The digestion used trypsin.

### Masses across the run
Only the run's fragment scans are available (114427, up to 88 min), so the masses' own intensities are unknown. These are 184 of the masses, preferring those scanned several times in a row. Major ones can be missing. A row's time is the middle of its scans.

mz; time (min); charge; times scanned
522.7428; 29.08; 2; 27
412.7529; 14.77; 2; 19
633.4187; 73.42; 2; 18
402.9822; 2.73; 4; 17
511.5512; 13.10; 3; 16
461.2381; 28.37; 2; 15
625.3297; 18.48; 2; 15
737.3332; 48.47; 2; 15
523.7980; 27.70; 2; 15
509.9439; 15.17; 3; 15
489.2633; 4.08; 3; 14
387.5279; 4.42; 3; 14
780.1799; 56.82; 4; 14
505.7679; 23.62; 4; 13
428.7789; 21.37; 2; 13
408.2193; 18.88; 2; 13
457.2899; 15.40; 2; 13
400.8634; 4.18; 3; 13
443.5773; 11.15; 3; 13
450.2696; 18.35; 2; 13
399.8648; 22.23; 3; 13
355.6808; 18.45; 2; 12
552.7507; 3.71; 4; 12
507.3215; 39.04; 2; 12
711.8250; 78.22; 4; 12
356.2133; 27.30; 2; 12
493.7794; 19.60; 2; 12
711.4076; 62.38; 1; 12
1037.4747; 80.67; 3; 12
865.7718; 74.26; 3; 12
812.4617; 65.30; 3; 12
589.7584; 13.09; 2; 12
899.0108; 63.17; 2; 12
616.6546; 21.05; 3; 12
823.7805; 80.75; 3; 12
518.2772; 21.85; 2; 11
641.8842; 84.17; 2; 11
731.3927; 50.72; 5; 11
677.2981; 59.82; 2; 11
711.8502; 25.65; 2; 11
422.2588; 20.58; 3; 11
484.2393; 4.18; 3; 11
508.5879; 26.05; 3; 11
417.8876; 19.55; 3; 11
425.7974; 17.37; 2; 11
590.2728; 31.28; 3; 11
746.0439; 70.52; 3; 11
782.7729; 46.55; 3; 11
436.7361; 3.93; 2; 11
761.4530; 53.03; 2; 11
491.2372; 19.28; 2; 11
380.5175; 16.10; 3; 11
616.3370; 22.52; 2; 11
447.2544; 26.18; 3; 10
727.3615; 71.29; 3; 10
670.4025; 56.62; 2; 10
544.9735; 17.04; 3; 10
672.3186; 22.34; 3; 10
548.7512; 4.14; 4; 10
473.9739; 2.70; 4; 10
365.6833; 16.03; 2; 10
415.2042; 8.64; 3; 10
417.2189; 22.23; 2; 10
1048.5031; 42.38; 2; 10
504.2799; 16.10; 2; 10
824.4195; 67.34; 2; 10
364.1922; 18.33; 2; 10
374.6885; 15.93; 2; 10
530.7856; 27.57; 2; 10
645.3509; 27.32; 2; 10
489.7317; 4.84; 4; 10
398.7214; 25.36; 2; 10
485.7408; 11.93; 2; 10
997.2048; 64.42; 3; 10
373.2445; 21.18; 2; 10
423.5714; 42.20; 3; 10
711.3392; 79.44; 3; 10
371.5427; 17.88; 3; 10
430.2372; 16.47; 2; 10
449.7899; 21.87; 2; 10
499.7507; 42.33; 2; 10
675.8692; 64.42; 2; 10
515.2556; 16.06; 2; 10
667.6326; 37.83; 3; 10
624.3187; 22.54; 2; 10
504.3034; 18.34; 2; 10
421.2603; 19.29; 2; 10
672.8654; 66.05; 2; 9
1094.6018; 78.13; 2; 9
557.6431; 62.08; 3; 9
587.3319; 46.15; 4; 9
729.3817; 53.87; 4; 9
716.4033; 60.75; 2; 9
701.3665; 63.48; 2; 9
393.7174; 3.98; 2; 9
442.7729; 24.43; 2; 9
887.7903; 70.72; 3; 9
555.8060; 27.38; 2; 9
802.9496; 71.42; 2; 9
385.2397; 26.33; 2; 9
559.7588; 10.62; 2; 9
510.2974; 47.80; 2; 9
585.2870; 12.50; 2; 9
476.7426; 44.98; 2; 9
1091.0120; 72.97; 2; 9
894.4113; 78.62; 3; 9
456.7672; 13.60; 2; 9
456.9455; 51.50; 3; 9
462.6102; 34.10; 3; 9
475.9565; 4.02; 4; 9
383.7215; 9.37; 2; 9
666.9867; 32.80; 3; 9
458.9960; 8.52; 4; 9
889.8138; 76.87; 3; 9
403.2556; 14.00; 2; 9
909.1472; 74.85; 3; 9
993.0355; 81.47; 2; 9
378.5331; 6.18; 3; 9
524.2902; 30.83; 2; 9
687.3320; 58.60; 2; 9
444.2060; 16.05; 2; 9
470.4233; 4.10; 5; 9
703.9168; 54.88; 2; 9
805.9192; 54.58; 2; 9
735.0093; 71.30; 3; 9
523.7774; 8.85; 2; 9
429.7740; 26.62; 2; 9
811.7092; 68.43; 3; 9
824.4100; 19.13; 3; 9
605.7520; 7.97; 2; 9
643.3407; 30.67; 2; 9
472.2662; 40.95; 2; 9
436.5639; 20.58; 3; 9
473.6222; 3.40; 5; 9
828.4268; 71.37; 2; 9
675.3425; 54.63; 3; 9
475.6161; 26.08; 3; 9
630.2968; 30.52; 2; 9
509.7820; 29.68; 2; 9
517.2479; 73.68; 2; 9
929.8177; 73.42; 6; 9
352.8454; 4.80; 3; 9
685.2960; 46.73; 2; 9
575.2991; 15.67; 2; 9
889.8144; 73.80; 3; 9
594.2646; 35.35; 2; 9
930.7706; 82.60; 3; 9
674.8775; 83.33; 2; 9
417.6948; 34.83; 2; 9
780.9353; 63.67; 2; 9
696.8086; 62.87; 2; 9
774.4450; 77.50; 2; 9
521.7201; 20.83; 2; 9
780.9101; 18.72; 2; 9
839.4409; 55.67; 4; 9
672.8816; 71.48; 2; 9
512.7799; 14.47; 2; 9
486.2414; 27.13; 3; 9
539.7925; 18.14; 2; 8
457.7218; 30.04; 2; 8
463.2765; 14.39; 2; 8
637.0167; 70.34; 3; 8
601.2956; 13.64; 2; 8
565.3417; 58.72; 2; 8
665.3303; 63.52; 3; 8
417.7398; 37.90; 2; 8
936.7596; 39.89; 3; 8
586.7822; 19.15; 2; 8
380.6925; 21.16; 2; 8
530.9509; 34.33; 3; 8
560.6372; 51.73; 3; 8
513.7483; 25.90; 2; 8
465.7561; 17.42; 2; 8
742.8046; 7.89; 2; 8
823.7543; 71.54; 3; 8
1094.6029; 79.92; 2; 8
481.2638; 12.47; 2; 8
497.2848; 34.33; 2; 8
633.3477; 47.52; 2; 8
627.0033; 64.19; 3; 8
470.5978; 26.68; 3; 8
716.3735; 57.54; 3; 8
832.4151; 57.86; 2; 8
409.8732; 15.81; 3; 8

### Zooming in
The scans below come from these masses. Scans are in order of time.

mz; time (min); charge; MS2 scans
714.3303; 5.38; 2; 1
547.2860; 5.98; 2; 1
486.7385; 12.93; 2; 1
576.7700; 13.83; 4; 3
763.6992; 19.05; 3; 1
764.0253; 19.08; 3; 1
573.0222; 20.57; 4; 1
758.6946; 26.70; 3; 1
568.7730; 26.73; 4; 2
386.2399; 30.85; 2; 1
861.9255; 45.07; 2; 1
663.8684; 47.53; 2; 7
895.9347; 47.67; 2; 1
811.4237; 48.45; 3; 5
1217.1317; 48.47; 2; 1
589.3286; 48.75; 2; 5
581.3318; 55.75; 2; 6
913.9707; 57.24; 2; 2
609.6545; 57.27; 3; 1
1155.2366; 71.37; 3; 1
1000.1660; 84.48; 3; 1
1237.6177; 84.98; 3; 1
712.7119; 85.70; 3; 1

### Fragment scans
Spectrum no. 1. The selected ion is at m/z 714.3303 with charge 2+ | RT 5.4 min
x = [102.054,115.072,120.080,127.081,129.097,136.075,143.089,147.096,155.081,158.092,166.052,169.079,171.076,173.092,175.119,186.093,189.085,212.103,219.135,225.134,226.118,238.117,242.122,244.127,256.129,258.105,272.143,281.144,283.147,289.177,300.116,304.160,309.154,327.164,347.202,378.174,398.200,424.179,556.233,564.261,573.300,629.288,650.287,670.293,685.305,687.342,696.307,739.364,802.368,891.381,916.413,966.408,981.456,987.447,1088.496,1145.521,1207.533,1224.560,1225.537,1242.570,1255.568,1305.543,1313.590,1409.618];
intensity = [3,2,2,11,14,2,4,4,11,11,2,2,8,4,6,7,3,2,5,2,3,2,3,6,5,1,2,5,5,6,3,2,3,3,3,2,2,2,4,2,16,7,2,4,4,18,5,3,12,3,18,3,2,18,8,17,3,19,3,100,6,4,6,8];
Top candidate: NAPGTANDNPETAR [99%]
What each peak is: 1242.570 y12, 1224.560 y12-H2O, 987.447 y9, 916.413 y8, 687.342 y6, 1145.521 y11, 573.300 y5, 802.368 y7, 155.081 int PG, 158.092 a2, 1088.496 y10, 175.119 y1, 256.129 int PGT, 556.233 int PGTAND, 173.092 int TA, 102.054 E immonium, 347.202 y3, 1225.537 y12-NH3, 226.118 int APG, 327.164 int APGT, 238.117 int PGT-H2O, 564.261 y11-H2O++, 424.179 b5-NH3, 212.103 int NP

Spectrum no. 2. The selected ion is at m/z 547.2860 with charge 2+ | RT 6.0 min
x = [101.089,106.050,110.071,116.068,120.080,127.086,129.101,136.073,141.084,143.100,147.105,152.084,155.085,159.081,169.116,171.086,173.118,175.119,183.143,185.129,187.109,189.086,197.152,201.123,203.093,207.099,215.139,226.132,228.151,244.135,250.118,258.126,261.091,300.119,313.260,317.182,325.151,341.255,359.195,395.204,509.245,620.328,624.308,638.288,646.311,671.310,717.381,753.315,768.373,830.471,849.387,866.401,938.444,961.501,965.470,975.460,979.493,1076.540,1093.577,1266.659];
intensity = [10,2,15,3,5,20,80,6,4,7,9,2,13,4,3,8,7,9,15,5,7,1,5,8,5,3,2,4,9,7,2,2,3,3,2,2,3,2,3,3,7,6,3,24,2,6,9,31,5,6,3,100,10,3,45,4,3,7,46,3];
Top candidate: KVLDENYGR [99%]
What each peak is: 866.401 y7, 965.470 y8, 753.315 y6, 638.288 y5, 175.119 y1, 509.245 y4, 136.073 Y immonium, 395.204 y3, 341.255 b3, 313.260 a3

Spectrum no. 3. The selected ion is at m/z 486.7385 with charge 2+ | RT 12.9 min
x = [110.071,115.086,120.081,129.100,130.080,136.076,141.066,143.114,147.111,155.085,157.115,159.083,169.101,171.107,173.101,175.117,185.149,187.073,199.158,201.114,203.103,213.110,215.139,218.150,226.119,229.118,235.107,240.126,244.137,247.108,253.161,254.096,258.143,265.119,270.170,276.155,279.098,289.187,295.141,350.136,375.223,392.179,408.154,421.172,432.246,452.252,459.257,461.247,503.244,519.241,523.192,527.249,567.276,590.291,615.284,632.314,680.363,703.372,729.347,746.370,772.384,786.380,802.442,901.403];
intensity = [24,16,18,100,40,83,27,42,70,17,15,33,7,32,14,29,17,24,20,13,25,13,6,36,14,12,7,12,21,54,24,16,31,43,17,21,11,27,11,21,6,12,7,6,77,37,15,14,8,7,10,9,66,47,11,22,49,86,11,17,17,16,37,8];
Top candidate: EYLDYAAK [99%]
What each peak is: 136.076 Y immonium, 147.111 y1, 567.276 y5, 680.363 y6, 265.119 a2, 452.252 y4, 218.150 y2, 289.187 y3, 350.136 int DYA, 392.179 int YLD, 421.172 int DYAA
Probable second peptide in the scan: GLVLENTAR [z=2] - 175.117 y1, 461.247 y4, 590.291 y5, 703.372 y6, 802.442 y7

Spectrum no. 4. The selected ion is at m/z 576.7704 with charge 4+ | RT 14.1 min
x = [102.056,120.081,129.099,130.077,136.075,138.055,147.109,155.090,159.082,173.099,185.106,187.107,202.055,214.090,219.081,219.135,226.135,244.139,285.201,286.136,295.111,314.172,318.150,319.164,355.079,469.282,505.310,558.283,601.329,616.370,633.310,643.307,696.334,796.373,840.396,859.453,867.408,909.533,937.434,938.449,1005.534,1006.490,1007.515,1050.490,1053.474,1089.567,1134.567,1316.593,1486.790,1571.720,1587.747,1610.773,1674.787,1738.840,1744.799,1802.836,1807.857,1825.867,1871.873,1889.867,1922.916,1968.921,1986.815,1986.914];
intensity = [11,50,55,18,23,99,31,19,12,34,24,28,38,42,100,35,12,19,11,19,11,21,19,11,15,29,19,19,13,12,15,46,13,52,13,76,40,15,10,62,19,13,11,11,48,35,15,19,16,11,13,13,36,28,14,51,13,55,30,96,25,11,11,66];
Top candidate: AM[+15.9949]VPSGASTGIHEALEM[+15.9949]RDGDK [90%]
What each peak is: 219.081 b2, 1889.867 y18, 1986.914 y19, 1825.867 y18-CH4SO, 1802.836 y17, 1674.787 y15, 1871.873 y18-H2O, 1738.840 y17-CH4SO, 1922.916 y19-CH4SO, 314.172 int EAL, 318.150 b3, 1316.593 y11, 1610.773 y15-CH4SO, 1587.747 y14, 319.164 y3, 1968.921 y19-H2O, 102.056 E immonium, 1050.490 y9

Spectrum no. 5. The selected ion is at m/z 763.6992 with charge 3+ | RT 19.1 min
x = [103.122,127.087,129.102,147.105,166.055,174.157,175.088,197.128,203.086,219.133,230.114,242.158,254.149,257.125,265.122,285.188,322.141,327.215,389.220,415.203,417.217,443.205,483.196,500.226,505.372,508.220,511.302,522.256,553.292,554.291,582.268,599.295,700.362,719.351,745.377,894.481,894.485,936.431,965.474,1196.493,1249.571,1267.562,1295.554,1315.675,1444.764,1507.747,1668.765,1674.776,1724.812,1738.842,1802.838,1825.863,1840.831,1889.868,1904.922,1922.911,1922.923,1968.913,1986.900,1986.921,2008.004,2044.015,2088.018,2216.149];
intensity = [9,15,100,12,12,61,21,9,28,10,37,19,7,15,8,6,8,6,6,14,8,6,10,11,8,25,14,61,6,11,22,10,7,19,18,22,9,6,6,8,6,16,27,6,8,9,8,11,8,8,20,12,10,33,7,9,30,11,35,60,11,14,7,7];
Top candidate: AMVPSGASTGIHEALEM[+15.9949]RDGDK selected as M+1 [50%] / none of these [50%]
What each peak is: 129.102 y1-H2O, 1986.921 y19, 1889.868 y18, 1922.923 y19-CH4SO, 203.086 b2, 175.088 a2, 1802.838 y17, 1825.863 y18-CH4SO, 1968.913 y19-H2O, 1674.776 y15, 1738.842 y17-CH4SO, 936.431 y18-H2O++

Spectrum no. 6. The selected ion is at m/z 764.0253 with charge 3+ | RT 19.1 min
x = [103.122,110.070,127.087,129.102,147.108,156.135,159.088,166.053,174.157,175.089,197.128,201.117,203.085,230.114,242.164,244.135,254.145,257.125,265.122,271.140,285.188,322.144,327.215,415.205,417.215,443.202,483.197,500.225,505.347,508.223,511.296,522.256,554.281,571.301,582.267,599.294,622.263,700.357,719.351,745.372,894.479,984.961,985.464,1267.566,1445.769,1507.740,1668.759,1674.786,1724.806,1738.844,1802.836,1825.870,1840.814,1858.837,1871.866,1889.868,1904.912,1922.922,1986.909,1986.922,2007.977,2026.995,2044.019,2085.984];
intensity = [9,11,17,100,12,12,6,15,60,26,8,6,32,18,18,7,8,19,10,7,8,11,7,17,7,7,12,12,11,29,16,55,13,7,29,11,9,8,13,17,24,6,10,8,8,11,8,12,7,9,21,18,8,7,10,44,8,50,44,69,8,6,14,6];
Top candidate: AMVPSGASTGIHEALEM[+15.9949]RDGDK selected as M+2 [45%] / none of these [55%]
What each peak is: 129.102 y1-H2O, 1986.922 y19, 1922.922 y19-CH4SO, 1889.868 y18, 203.085 b2, 175.089 a2, 1802.836 y17, 1825.870 y18-CH4SO, 1674.786 y15, 110.070 H immonium, 985.464 b19++, 1871.866 y18-H2O, 1738.844 y17-CH4SO, 2085.984 y20, 984.961 y19-H2O++

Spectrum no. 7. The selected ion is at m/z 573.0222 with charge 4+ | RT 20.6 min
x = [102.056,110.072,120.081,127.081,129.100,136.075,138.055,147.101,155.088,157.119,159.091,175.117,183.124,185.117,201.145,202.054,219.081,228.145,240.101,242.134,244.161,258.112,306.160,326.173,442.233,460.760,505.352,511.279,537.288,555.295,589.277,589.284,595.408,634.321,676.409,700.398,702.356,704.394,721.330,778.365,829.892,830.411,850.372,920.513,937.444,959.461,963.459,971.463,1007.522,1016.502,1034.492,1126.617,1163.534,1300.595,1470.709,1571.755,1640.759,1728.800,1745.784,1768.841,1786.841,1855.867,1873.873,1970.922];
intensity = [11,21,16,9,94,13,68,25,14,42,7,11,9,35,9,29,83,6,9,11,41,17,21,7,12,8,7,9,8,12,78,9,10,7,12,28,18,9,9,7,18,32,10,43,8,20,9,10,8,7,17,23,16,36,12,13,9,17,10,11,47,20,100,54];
Top candidate: AM[+15.9949]VPSGASTGIHEALEMRDGDK selected as M+1 [99%]
What each peak is: 1873.873 y18, 219.081 b2, 1970.922 y19, 1786.841 y17, 1300.595 y11, 110.072 H immonium, 1855.867 y18-H2O, 829.892 y15++, 1034.492 y9, 1163.534 y10, 1571.755 y14, 1470.709 y13, 1768.841 y17-H2O, 102.056 E immonium, 850.372 y7, 721.330 y6, 963.459 y8, 1640.759 y15-H2O, 937.444 y18++

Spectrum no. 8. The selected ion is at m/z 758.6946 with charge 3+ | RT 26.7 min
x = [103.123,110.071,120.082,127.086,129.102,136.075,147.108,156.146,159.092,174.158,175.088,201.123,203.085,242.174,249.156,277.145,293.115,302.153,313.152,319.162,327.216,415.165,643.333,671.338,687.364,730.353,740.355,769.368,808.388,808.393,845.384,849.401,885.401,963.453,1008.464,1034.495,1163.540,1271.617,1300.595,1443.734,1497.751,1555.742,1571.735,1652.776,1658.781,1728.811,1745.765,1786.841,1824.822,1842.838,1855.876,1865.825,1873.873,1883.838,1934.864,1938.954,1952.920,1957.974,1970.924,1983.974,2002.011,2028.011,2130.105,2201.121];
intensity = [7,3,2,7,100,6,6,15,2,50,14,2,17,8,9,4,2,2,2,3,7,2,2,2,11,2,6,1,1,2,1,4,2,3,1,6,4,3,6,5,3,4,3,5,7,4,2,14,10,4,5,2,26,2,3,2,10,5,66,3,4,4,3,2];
Top candidate: AMVPSGASTGIHEALEMRDGDK selected as M+2 [99%]
What each peak is: 129.102 y1-H2O, 1970.924 y19, 1873.873 y18, 203.085 b2, 1786.841 y17, 175.088 a2, 1952.920 y19-H2O, 1658.781 y15, 1034.495 y9, 1300.595 y11, 1855.876 y18-H2O, 1163.540 y10, 110.071 H immonium, 319.162 y3, 963.453 y8, 302.153 b3, 313.152 int PSGA

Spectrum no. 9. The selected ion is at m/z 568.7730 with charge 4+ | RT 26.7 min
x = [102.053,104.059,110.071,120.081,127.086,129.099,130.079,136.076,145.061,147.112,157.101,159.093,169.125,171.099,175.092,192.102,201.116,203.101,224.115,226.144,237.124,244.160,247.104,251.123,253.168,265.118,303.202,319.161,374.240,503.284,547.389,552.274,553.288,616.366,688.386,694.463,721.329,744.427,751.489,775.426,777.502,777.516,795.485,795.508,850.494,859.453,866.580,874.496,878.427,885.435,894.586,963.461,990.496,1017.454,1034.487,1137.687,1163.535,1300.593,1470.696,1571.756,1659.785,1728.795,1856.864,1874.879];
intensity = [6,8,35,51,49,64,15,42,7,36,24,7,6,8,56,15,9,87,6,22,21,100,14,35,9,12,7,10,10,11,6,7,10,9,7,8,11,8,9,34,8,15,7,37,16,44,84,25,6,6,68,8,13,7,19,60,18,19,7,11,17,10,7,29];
Top candidate: AMVPSGASTGIHEALEMRDGDK [90%]
What each peak is: 175.092 a2, 147.112 y1, 110.071 H immonium, 1034.487 y9, 1300.593 y11, 1163.535 y10, 721.329 y6, 1571.756 y14, 319.161 y3, 963.461 y8, 1470.696 y13

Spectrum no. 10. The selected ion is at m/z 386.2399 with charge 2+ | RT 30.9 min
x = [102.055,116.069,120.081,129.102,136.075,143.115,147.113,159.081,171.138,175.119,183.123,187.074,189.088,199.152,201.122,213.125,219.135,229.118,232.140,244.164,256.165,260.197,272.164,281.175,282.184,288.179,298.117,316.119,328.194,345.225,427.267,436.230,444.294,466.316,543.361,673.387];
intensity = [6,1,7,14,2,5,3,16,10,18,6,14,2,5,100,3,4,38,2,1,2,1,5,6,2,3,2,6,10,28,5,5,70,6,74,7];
Top candidate: VEVVIGR [98%]
What each peak is: 201.122 a2, 543.361 y5, 444.294 y4, 229.118 b2, 345.225 y3, 175.119 y1, 102.055 E immonium, 427.267 y4-NH3, 232.140 y2

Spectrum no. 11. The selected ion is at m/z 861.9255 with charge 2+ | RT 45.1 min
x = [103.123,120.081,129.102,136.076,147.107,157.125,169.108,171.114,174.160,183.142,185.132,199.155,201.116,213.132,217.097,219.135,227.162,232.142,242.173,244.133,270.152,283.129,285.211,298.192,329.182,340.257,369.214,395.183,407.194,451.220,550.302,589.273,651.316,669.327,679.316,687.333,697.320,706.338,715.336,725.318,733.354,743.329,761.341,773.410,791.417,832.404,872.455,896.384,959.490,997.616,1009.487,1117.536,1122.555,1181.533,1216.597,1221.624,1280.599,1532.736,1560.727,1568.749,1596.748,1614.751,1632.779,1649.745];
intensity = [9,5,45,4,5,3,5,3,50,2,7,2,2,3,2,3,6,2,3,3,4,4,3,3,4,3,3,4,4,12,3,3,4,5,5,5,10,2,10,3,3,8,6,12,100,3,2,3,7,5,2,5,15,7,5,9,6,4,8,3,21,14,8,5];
Top candidate: TAVGIVGDIAAM[+15.9949]YPDGR selected as M+1 [30%] / none of these [70%]
What each peak is: 1181.533 y11, 1280.599 y12, 1117.536 y11-CH4SO, 1216.597 y12-CH4SO, 1532.736 y15-NH3, 136.076 Y immonium, 329.182 b4, 896.384 y8, 589.273 y5-H2O, 832.404 y8-CH4SO, 1009.487 y9, 232.142 y2

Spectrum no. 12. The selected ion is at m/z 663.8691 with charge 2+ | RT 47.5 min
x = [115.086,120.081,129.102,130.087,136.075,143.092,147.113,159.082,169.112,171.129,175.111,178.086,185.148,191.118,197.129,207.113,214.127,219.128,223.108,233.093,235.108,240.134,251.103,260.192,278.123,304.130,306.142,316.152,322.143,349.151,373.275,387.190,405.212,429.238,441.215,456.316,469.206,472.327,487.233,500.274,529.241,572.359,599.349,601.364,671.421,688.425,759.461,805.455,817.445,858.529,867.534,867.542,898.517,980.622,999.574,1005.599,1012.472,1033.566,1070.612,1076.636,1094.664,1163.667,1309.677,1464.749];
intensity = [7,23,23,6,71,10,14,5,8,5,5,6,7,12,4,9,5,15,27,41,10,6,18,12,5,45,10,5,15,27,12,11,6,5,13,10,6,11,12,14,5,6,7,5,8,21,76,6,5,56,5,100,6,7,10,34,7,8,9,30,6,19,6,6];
Top candidate: YSAFVASEVLIK [99%]
What each peak is: 759.461 y7, 136.075 Y immonium, 858.529 y8, 304.130 b3-H2O, 233.093 b2-H2O, 1005.599 y9, 1076.636 y10, 223.108 a2, 129.102 y1-H2O, 120.081 F immonium, 688.425 y6, 1163.667 y11, 251.103 b2, 322.143 b3, 147.113 y1, 441.215 a4, 387.190 int VASE, 469.206 b4, 405.212 int SAFV, 130.087 y1-NH3, 316.152 int SEV, 429.238 int SEVL

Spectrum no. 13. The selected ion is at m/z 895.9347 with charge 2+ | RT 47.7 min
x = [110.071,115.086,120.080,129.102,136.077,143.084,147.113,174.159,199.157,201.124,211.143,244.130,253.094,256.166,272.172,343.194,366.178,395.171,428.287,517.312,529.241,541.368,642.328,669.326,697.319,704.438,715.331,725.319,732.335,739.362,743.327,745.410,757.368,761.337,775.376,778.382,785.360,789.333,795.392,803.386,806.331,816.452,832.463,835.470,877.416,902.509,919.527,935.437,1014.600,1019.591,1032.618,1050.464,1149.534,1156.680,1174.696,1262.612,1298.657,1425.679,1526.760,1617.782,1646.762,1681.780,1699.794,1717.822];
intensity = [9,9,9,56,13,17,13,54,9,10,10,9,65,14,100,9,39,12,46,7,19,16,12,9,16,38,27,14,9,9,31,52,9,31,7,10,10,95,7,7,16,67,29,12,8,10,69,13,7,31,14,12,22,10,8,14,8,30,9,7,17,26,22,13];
Top candidate: DHIYIVDAYAGWDPR [90%]
What each peak is: 272.172 y2, 253.094 b2, 366.178 b3, 1425.679 y12, 1149.534 y10, 529.241 b4, 1262.612 y11, 136.077 Y immonium, 935.437 y8, 1050.464 y9, 642.328 b5, 110.071 H immonium

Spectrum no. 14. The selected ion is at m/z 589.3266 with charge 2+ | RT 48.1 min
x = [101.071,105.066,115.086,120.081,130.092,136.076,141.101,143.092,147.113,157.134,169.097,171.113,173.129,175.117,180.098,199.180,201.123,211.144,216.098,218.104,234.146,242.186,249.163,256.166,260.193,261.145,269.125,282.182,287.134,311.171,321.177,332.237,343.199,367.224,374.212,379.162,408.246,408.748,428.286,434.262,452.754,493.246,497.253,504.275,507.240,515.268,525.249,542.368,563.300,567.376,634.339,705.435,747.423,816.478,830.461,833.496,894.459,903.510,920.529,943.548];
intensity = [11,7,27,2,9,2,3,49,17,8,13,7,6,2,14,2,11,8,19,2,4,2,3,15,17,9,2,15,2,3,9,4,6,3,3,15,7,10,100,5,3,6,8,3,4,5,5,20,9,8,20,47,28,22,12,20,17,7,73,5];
Top candidate: GLLM[+15.9949]LAELSSK [99%]
What each peak is: 747.423 y7, 634.339 y6, 894.459 y8, 147.113 y1, 830.461 y8-CH4SO, 563.300 y5, 321.177 y3, 171.113 b2, 434.262 y4, 943.548 y9-CH4SO, 234.146 y2, 504.275 y9++, 374.212 y7++

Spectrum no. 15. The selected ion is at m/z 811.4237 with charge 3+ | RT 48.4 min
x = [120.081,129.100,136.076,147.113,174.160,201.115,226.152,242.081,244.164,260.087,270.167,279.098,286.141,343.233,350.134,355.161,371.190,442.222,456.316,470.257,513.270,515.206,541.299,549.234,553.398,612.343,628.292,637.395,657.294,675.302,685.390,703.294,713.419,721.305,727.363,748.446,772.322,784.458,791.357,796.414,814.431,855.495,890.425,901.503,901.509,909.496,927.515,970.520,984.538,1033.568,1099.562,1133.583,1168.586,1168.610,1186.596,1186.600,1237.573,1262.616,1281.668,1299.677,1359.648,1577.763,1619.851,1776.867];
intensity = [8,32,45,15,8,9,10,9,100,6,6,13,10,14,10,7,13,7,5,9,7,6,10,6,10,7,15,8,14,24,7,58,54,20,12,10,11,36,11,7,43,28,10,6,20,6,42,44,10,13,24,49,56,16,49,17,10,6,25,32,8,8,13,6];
Top candidate: KVLENTEIGDSIYDAAGAELVPK [99%]
What each peak is: 244.164 y2, 1168.586 b11-H2O, 713.419 y7, 1186.596 b11, 1133.583 y11, 136.076 Y immonium, 970.520 y10, 814.431 b7, 927.515 b8, 784.458 y8, 1299.677 b12, 855.495 y9, 1281.668 b12-H2O, 1099.562 b10, 147.113 y1, 343.233 y3, 279.098 int YD, 371.190 int GAEL, 286.141 int IGD, 984.538 b9, 350.134 int YDA, 1577.763 b14, 796.414 b7-H2O, 685.390 b6, 909.496 b8-H2O, 1776.867 b17, 260.087 int GDS, 456.316 y4

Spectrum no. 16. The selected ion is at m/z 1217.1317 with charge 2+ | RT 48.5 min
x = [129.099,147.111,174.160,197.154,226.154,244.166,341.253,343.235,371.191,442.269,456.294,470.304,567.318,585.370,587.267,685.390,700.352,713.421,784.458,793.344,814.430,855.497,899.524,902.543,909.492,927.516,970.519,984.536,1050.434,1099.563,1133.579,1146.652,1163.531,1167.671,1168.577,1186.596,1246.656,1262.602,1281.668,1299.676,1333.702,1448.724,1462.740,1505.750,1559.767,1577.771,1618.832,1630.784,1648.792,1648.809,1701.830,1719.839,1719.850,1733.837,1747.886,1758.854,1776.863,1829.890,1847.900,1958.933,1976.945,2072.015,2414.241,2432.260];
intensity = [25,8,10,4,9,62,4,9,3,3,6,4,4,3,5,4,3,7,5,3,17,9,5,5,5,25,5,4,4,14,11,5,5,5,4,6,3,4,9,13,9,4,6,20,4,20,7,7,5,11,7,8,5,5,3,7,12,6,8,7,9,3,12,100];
Top candidate: KVLENTEIGDSIYDAAGAELVPK selected as M+1 [99%]
What each peak is: 2432.260 p, 244.166 y2, 927.516 b8, 1505.750 y15, 1577.771 b14, 814.430 b7, 1099.563 b10, 1299.676 b12, 1776.863 b17, 1648.809 b15, 1133.579 y11, 855.497 y9, 1976.945 b19, 1333.702 y13, 226.154 y2-H2O, 343.235 y3, 1281.668 b12-H2O, 1719.839 b16, 1847.900 b18, 147.111 y1, 1618.832 y16, 1958.933 b19-H2O, 713.421 y7, 1758.854 b17-H2O, 1630.784 b15-H2O, 1701.830 b16-H2O, 1829.890 b18-H2O, 1186.596 b11, 1462.740 b13, 784.458 y8, 970.519 y10, 899.524 a8, 685.390 b6, 567.318 b5-NH3, 1559.767 b14-H2O, 984.536 b9, 341.253 b3, 1168.577 b11-H2O, 1448.724 y14, 1747.886 y17, 2072.015 b20-H2O, 371.191 int GAEL, 1246.656 y12

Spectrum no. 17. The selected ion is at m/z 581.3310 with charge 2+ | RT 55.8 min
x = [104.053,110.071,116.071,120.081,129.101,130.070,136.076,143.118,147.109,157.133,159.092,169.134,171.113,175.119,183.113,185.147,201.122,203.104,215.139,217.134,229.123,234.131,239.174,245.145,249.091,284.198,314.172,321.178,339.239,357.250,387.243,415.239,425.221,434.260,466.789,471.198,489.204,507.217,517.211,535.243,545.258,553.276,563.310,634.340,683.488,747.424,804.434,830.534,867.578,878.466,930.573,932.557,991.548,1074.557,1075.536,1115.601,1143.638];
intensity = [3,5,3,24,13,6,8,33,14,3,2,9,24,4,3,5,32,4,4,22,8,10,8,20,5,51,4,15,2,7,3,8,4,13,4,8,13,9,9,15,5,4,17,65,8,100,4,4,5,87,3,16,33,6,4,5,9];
Against scan 14, this peptide measures about 15.99 Da lighter. The peaks in common include that scan's b2, y3, y4, y5, y6 and y7. Shifted by that mass: that scan's y8 to 878.466.
Top candidate: GLLMLAELSSK [99%]
What each peak is: 747.424 y7, 878.466 y8, 634.340 y6, 284.198 b3, 143.118 a2, 991.548 y9, 201.122 int LS, 171.113 b2, 563.310 y5, 321.178 y3, 434.260 y4, 129.101 y1-H2O, 415.239 b4, 314.172 int LAE, 387.243 a4, 183.113 int LS-H2O, 104.053 M immonium

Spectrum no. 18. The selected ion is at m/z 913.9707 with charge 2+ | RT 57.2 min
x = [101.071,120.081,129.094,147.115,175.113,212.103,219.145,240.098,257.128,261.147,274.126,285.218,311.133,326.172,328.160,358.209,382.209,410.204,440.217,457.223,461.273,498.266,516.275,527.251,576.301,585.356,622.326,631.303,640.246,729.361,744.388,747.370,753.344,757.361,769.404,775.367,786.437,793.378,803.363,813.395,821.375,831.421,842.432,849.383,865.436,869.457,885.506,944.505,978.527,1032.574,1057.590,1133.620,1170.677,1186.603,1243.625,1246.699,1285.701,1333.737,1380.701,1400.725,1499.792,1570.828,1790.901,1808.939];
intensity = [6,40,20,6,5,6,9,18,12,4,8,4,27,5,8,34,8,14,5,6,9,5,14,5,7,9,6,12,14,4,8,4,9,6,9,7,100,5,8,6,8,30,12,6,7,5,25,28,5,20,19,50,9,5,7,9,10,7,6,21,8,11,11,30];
Top candidate: QQAVDDLLLSLDGTPNK [90%]
What each peak is: 358.209 y3, 831.421 y8, 944.505 y9, 311.133 b3-NH3, 1400.725 y13, 1057.590 y10, 240.098 b2-NH3, 516.275 y5, 410.204 b4-NH3, 257.128 b2, 631.303 y6, 1570.828 y15, 1285.701 y12, 753.344 b7-NH3, 1170.677 y11, 328.160 b3, 744.388 y7, 1499.792 y14, 865.436 b8-H2O, 212.103 int PN, 147.115 y1, 101.071 a1, 978.527 b9-H2O, 498.266 y5-H2O

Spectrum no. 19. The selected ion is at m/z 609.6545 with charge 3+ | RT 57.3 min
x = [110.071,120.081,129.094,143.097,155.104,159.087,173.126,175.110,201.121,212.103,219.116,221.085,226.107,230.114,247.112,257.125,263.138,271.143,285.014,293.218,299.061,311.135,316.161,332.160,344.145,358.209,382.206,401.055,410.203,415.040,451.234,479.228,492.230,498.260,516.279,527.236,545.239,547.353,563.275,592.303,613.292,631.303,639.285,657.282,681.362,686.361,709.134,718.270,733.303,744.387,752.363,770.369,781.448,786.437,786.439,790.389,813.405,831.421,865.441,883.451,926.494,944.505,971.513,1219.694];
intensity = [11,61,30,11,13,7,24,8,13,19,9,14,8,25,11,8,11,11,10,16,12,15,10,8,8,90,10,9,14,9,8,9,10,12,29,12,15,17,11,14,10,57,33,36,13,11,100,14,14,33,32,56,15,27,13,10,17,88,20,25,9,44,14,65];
The same neutral mass as scan 18, at another charge and at about the same time. Shared peaks include that scan's b2, y3, y5, y6, y7, y8 and y9.
Top candidate: QQAVDDLLLSLDGTPNK [99%]
What each peak is: 358.209 y3, 831.421 y8, 631.303 y6, 770.369 b7, 944.505 y9, 657.282 b6, 744.387 y7, 752.363 b7-H2O, 516.279 y5, 883.451 b8, 865.441 b8-H2O, 212.103 int PN, 813.405 y8-H2O, 311.135 b3-NH3, 410.203 b4-NH3, 613.292 y6-H2O, 926.494 y9-H2O, 257.125 b2, 344.145 int DDL

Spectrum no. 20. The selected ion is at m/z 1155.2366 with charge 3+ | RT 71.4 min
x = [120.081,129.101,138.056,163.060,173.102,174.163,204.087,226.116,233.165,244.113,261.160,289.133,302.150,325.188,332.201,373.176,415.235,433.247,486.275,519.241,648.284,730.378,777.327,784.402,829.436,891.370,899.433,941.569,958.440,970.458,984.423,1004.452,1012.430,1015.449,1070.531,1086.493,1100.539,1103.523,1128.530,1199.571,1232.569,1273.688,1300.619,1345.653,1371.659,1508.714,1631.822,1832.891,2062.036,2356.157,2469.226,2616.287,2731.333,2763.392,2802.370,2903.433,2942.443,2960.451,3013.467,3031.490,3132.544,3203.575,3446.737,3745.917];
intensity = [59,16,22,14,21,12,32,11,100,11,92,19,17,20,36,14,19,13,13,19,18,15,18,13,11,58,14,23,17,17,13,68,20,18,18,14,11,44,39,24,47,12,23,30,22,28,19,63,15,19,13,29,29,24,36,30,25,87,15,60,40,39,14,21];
Top candidate: LFATAGTADFISEHGIPVQYLEVLNEENEEK [99%]
What each peak is: 233.165 a2, 261.160 b2, 2960.451 y26, 1004.452 y8, 1832.891 y15, 3031.490 y27, 120.081 F immonium, 891.370 y7, 1232.569 y10, 1103.523 y9, 3132.544 y28, 3203.575 y29, 332.201 b3, 2802.370 y24, 1345.653 y11, 2903.433 y25, 2616.287 y22, 2731.333 y23, 1508.714 y12, 2942.443 y26-H2O, 325.188 int PVQ, 1631.822 b16, 415.235 b4-H2O, 2356.157 y20, 519.241 y4, 777.327 y6, 648.284 y5, 1070.531 y18++, 129.101 y1-H2O, 3013.467 y27-H2O, 730.378 int PVQYLE, 1086.493 y9-NH3, 2469.226 y21, 433.247 b4, 486.275 b5-H2O

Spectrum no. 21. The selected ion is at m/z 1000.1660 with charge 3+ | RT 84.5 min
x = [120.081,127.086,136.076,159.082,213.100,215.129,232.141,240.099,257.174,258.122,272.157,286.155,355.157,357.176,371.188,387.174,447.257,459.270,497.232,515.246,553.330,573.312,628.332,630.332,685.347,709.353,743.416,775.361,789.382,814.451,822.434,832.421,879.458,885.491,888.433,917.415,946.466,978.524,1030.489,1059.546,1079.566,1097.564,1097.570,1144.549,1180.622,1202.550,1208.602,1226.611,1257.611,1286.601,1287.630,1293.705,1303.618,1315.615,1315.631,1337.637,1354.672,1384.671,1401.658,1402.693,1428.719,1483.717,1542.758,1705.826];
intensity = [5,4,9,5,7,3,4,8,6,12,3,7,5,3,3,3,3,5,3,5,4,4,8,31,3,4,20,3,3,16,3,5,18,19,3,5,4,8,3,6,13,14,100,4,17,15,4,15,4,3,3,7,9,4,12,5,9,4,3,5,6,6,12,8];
Top candidate: SAIDQLGFNLEDVLEQEPDAALGNGGLGR [99%]
What each peak is: 1097.570 y12, 630.332 y7, 743.416 y8, 885.491 y10, 814.451 y9, 1226.611 y13, 1079.566 y12-H2O, 1354.672 y14, 1303.618 b12, 628.332 b6, 1059.546 b10, 1483.717 y15, 1337.637 y14-NH3, 1402.693 b13, 832.421 b8, 120.081 F immonium, 515.246 b5, 459.270 y5, 573.312 y6, 1208.602 y13-H2O, 946.466 b9, 232.141 y2, 1384.671 b13-H2O, 497.232 b5-H2O, 685.347 b7, 357.176 int IDQ, 272.157 b3, 1286.601 b12-NH3

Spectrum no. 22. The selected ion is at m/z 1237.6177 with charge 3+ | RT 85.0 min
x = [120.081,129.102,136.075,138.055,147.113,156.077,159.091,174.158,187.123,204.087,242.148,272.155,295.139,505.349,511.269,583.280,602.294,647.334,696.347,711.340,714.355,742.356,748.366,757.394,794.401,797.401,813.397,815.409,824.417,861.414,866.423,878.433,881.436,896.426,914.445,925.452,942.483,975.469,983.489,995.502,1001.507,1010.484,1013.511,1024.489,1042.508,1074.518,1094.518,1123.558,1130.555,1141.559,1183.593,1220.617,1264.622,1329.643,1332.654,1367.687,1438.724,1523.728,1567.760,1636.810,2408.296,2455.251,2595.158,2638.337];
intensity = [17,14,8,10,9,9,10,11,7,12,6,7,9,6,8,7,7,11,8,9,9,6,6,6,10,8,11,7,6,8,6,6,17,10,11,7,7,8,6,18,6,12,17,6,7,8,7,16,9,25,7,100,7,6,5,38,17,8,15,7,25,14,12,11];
Top candidate: FFVSGGFATVQPDSTLSITSVEAFPLESFSAENVK selected as M+2 [90%]
What each peak is: 1220.617 y11, 1367.687 y12, 1141.559 b11, 995.502 b10-H2O, 1013.511 b10, 881.436 y8, 1438.724 y13, 120.081 F immonium, 1123.558 y10, 1567.760 y14, 129.102 y1-H2O, 1010.484 y9, 813.397 b8, 647.334 y6, 914.445 b9, 896.426 b9-H2O, 794.401 y7, 295.139 b2, 147.113 y1, 711.340 y13-NH3++, 1523.728 b15-H2O, 602.294 y11-NH3++, 1636.810 b16-H2O, 742.356 b7

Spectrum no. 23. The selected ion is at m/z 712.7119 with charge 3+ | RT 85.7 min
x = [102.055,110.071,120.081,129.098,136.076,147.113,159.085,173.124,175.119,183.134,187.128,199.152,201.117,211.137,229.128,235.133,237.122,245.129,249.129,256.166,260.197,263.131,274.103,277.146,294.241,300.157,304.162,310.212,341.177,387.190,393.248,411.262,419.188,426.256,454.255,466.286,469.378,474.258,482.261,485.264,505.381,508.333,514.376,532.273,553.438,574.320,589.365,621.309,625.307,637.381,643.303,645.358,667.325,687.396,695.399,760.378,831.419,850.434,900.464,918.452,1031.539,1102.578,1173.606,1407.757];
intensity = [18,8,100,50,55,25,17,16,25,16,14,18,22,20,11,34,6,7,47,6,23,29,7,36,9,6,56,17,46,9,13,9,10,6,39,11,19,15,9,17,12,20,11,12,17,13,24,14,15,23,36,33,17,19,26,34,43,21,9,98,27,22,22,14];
Top candidate: FEPVLTYIAAISADLIDER [99%]
What each peak is: 120.081 F immonium, 918.452 y8, 304.162 y2, 136.076 Y immonium, 831.419 y7, 760.378 y6, 645.358 y5, 1031.539 y9, 175.119 y1, 1102.578 y10, 1173.606 y11, 850.434 b7, 102.055 E immonium, 310.212 int PVL, 574.320 int PVLTY, 532.273 y4, 419.188 y3, 411.262 int PVLT, 387.190 int ISAD, 274.103 int SAD, 256.166 int IAA, 300.157 int ADL

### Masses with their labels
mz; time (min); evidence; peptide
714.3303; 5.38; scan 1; NAPGTANDNPETAR
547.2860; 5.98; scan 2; KVLDENYGR
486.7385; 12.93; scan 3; EYLDYAAK
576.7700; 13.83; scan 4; AM[+15.9949]VPSGASTGIHEALEM[+15.9949]RDGDK
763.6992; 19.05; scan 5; AMVPSGASTGIHEALEM[+15.9949]RDGDK selected as M+1 (uncertain)
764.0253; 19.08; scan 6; AMVPSGASTGIHEALEM[+15.9949]RDGDK selected as M+2 (only a guess)
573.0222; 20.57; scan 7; AM[+15.9949]VPSGASTGIHEALEMRDGDK selected as M+1
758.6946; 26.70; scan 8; AMVPSGASTGIHEALEMRDGDK selected as M+2
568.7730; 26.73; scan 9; AMVPSGASTGIHEALEMRDGDK
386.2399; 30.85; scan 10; VEVVIGR
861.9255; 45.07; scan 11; TAVGIVGDIAAM[+15.9949]YPDGR selected as M+1 (only a guess)
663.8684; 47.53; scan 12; YSAFVASEVLIK
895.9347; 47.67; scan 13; DHIYIVDAYAGWDPR
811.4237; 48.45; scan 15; KVLENTEIGDSIYDAAGAELVPK
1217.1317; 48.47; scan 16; KVLENTEIGDSIYDAAGAELVPK selected as M+1
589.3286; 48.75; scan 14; GLLM[+15.9949]LAELSSK
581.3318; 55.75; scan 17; GLLMLAELSSK
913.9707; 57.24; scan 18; QQAVDDLLLSLDGTPNK
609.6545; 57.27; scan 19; QQAVDDLLLSLDGTPNK
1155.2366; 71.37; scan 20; LFATAGTADFISEHGIPVQYLEVLNEENEEK
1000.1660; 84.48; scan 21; SAIDQLGFNLEDVLEQEPDAALGNGGLGR
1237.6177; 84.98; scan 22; FFVSGGFATVQPDSTLSITSVEAFPLESFSAENVK selected as M+2
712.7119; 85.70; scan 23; FEPVLTYIAAISADLIDER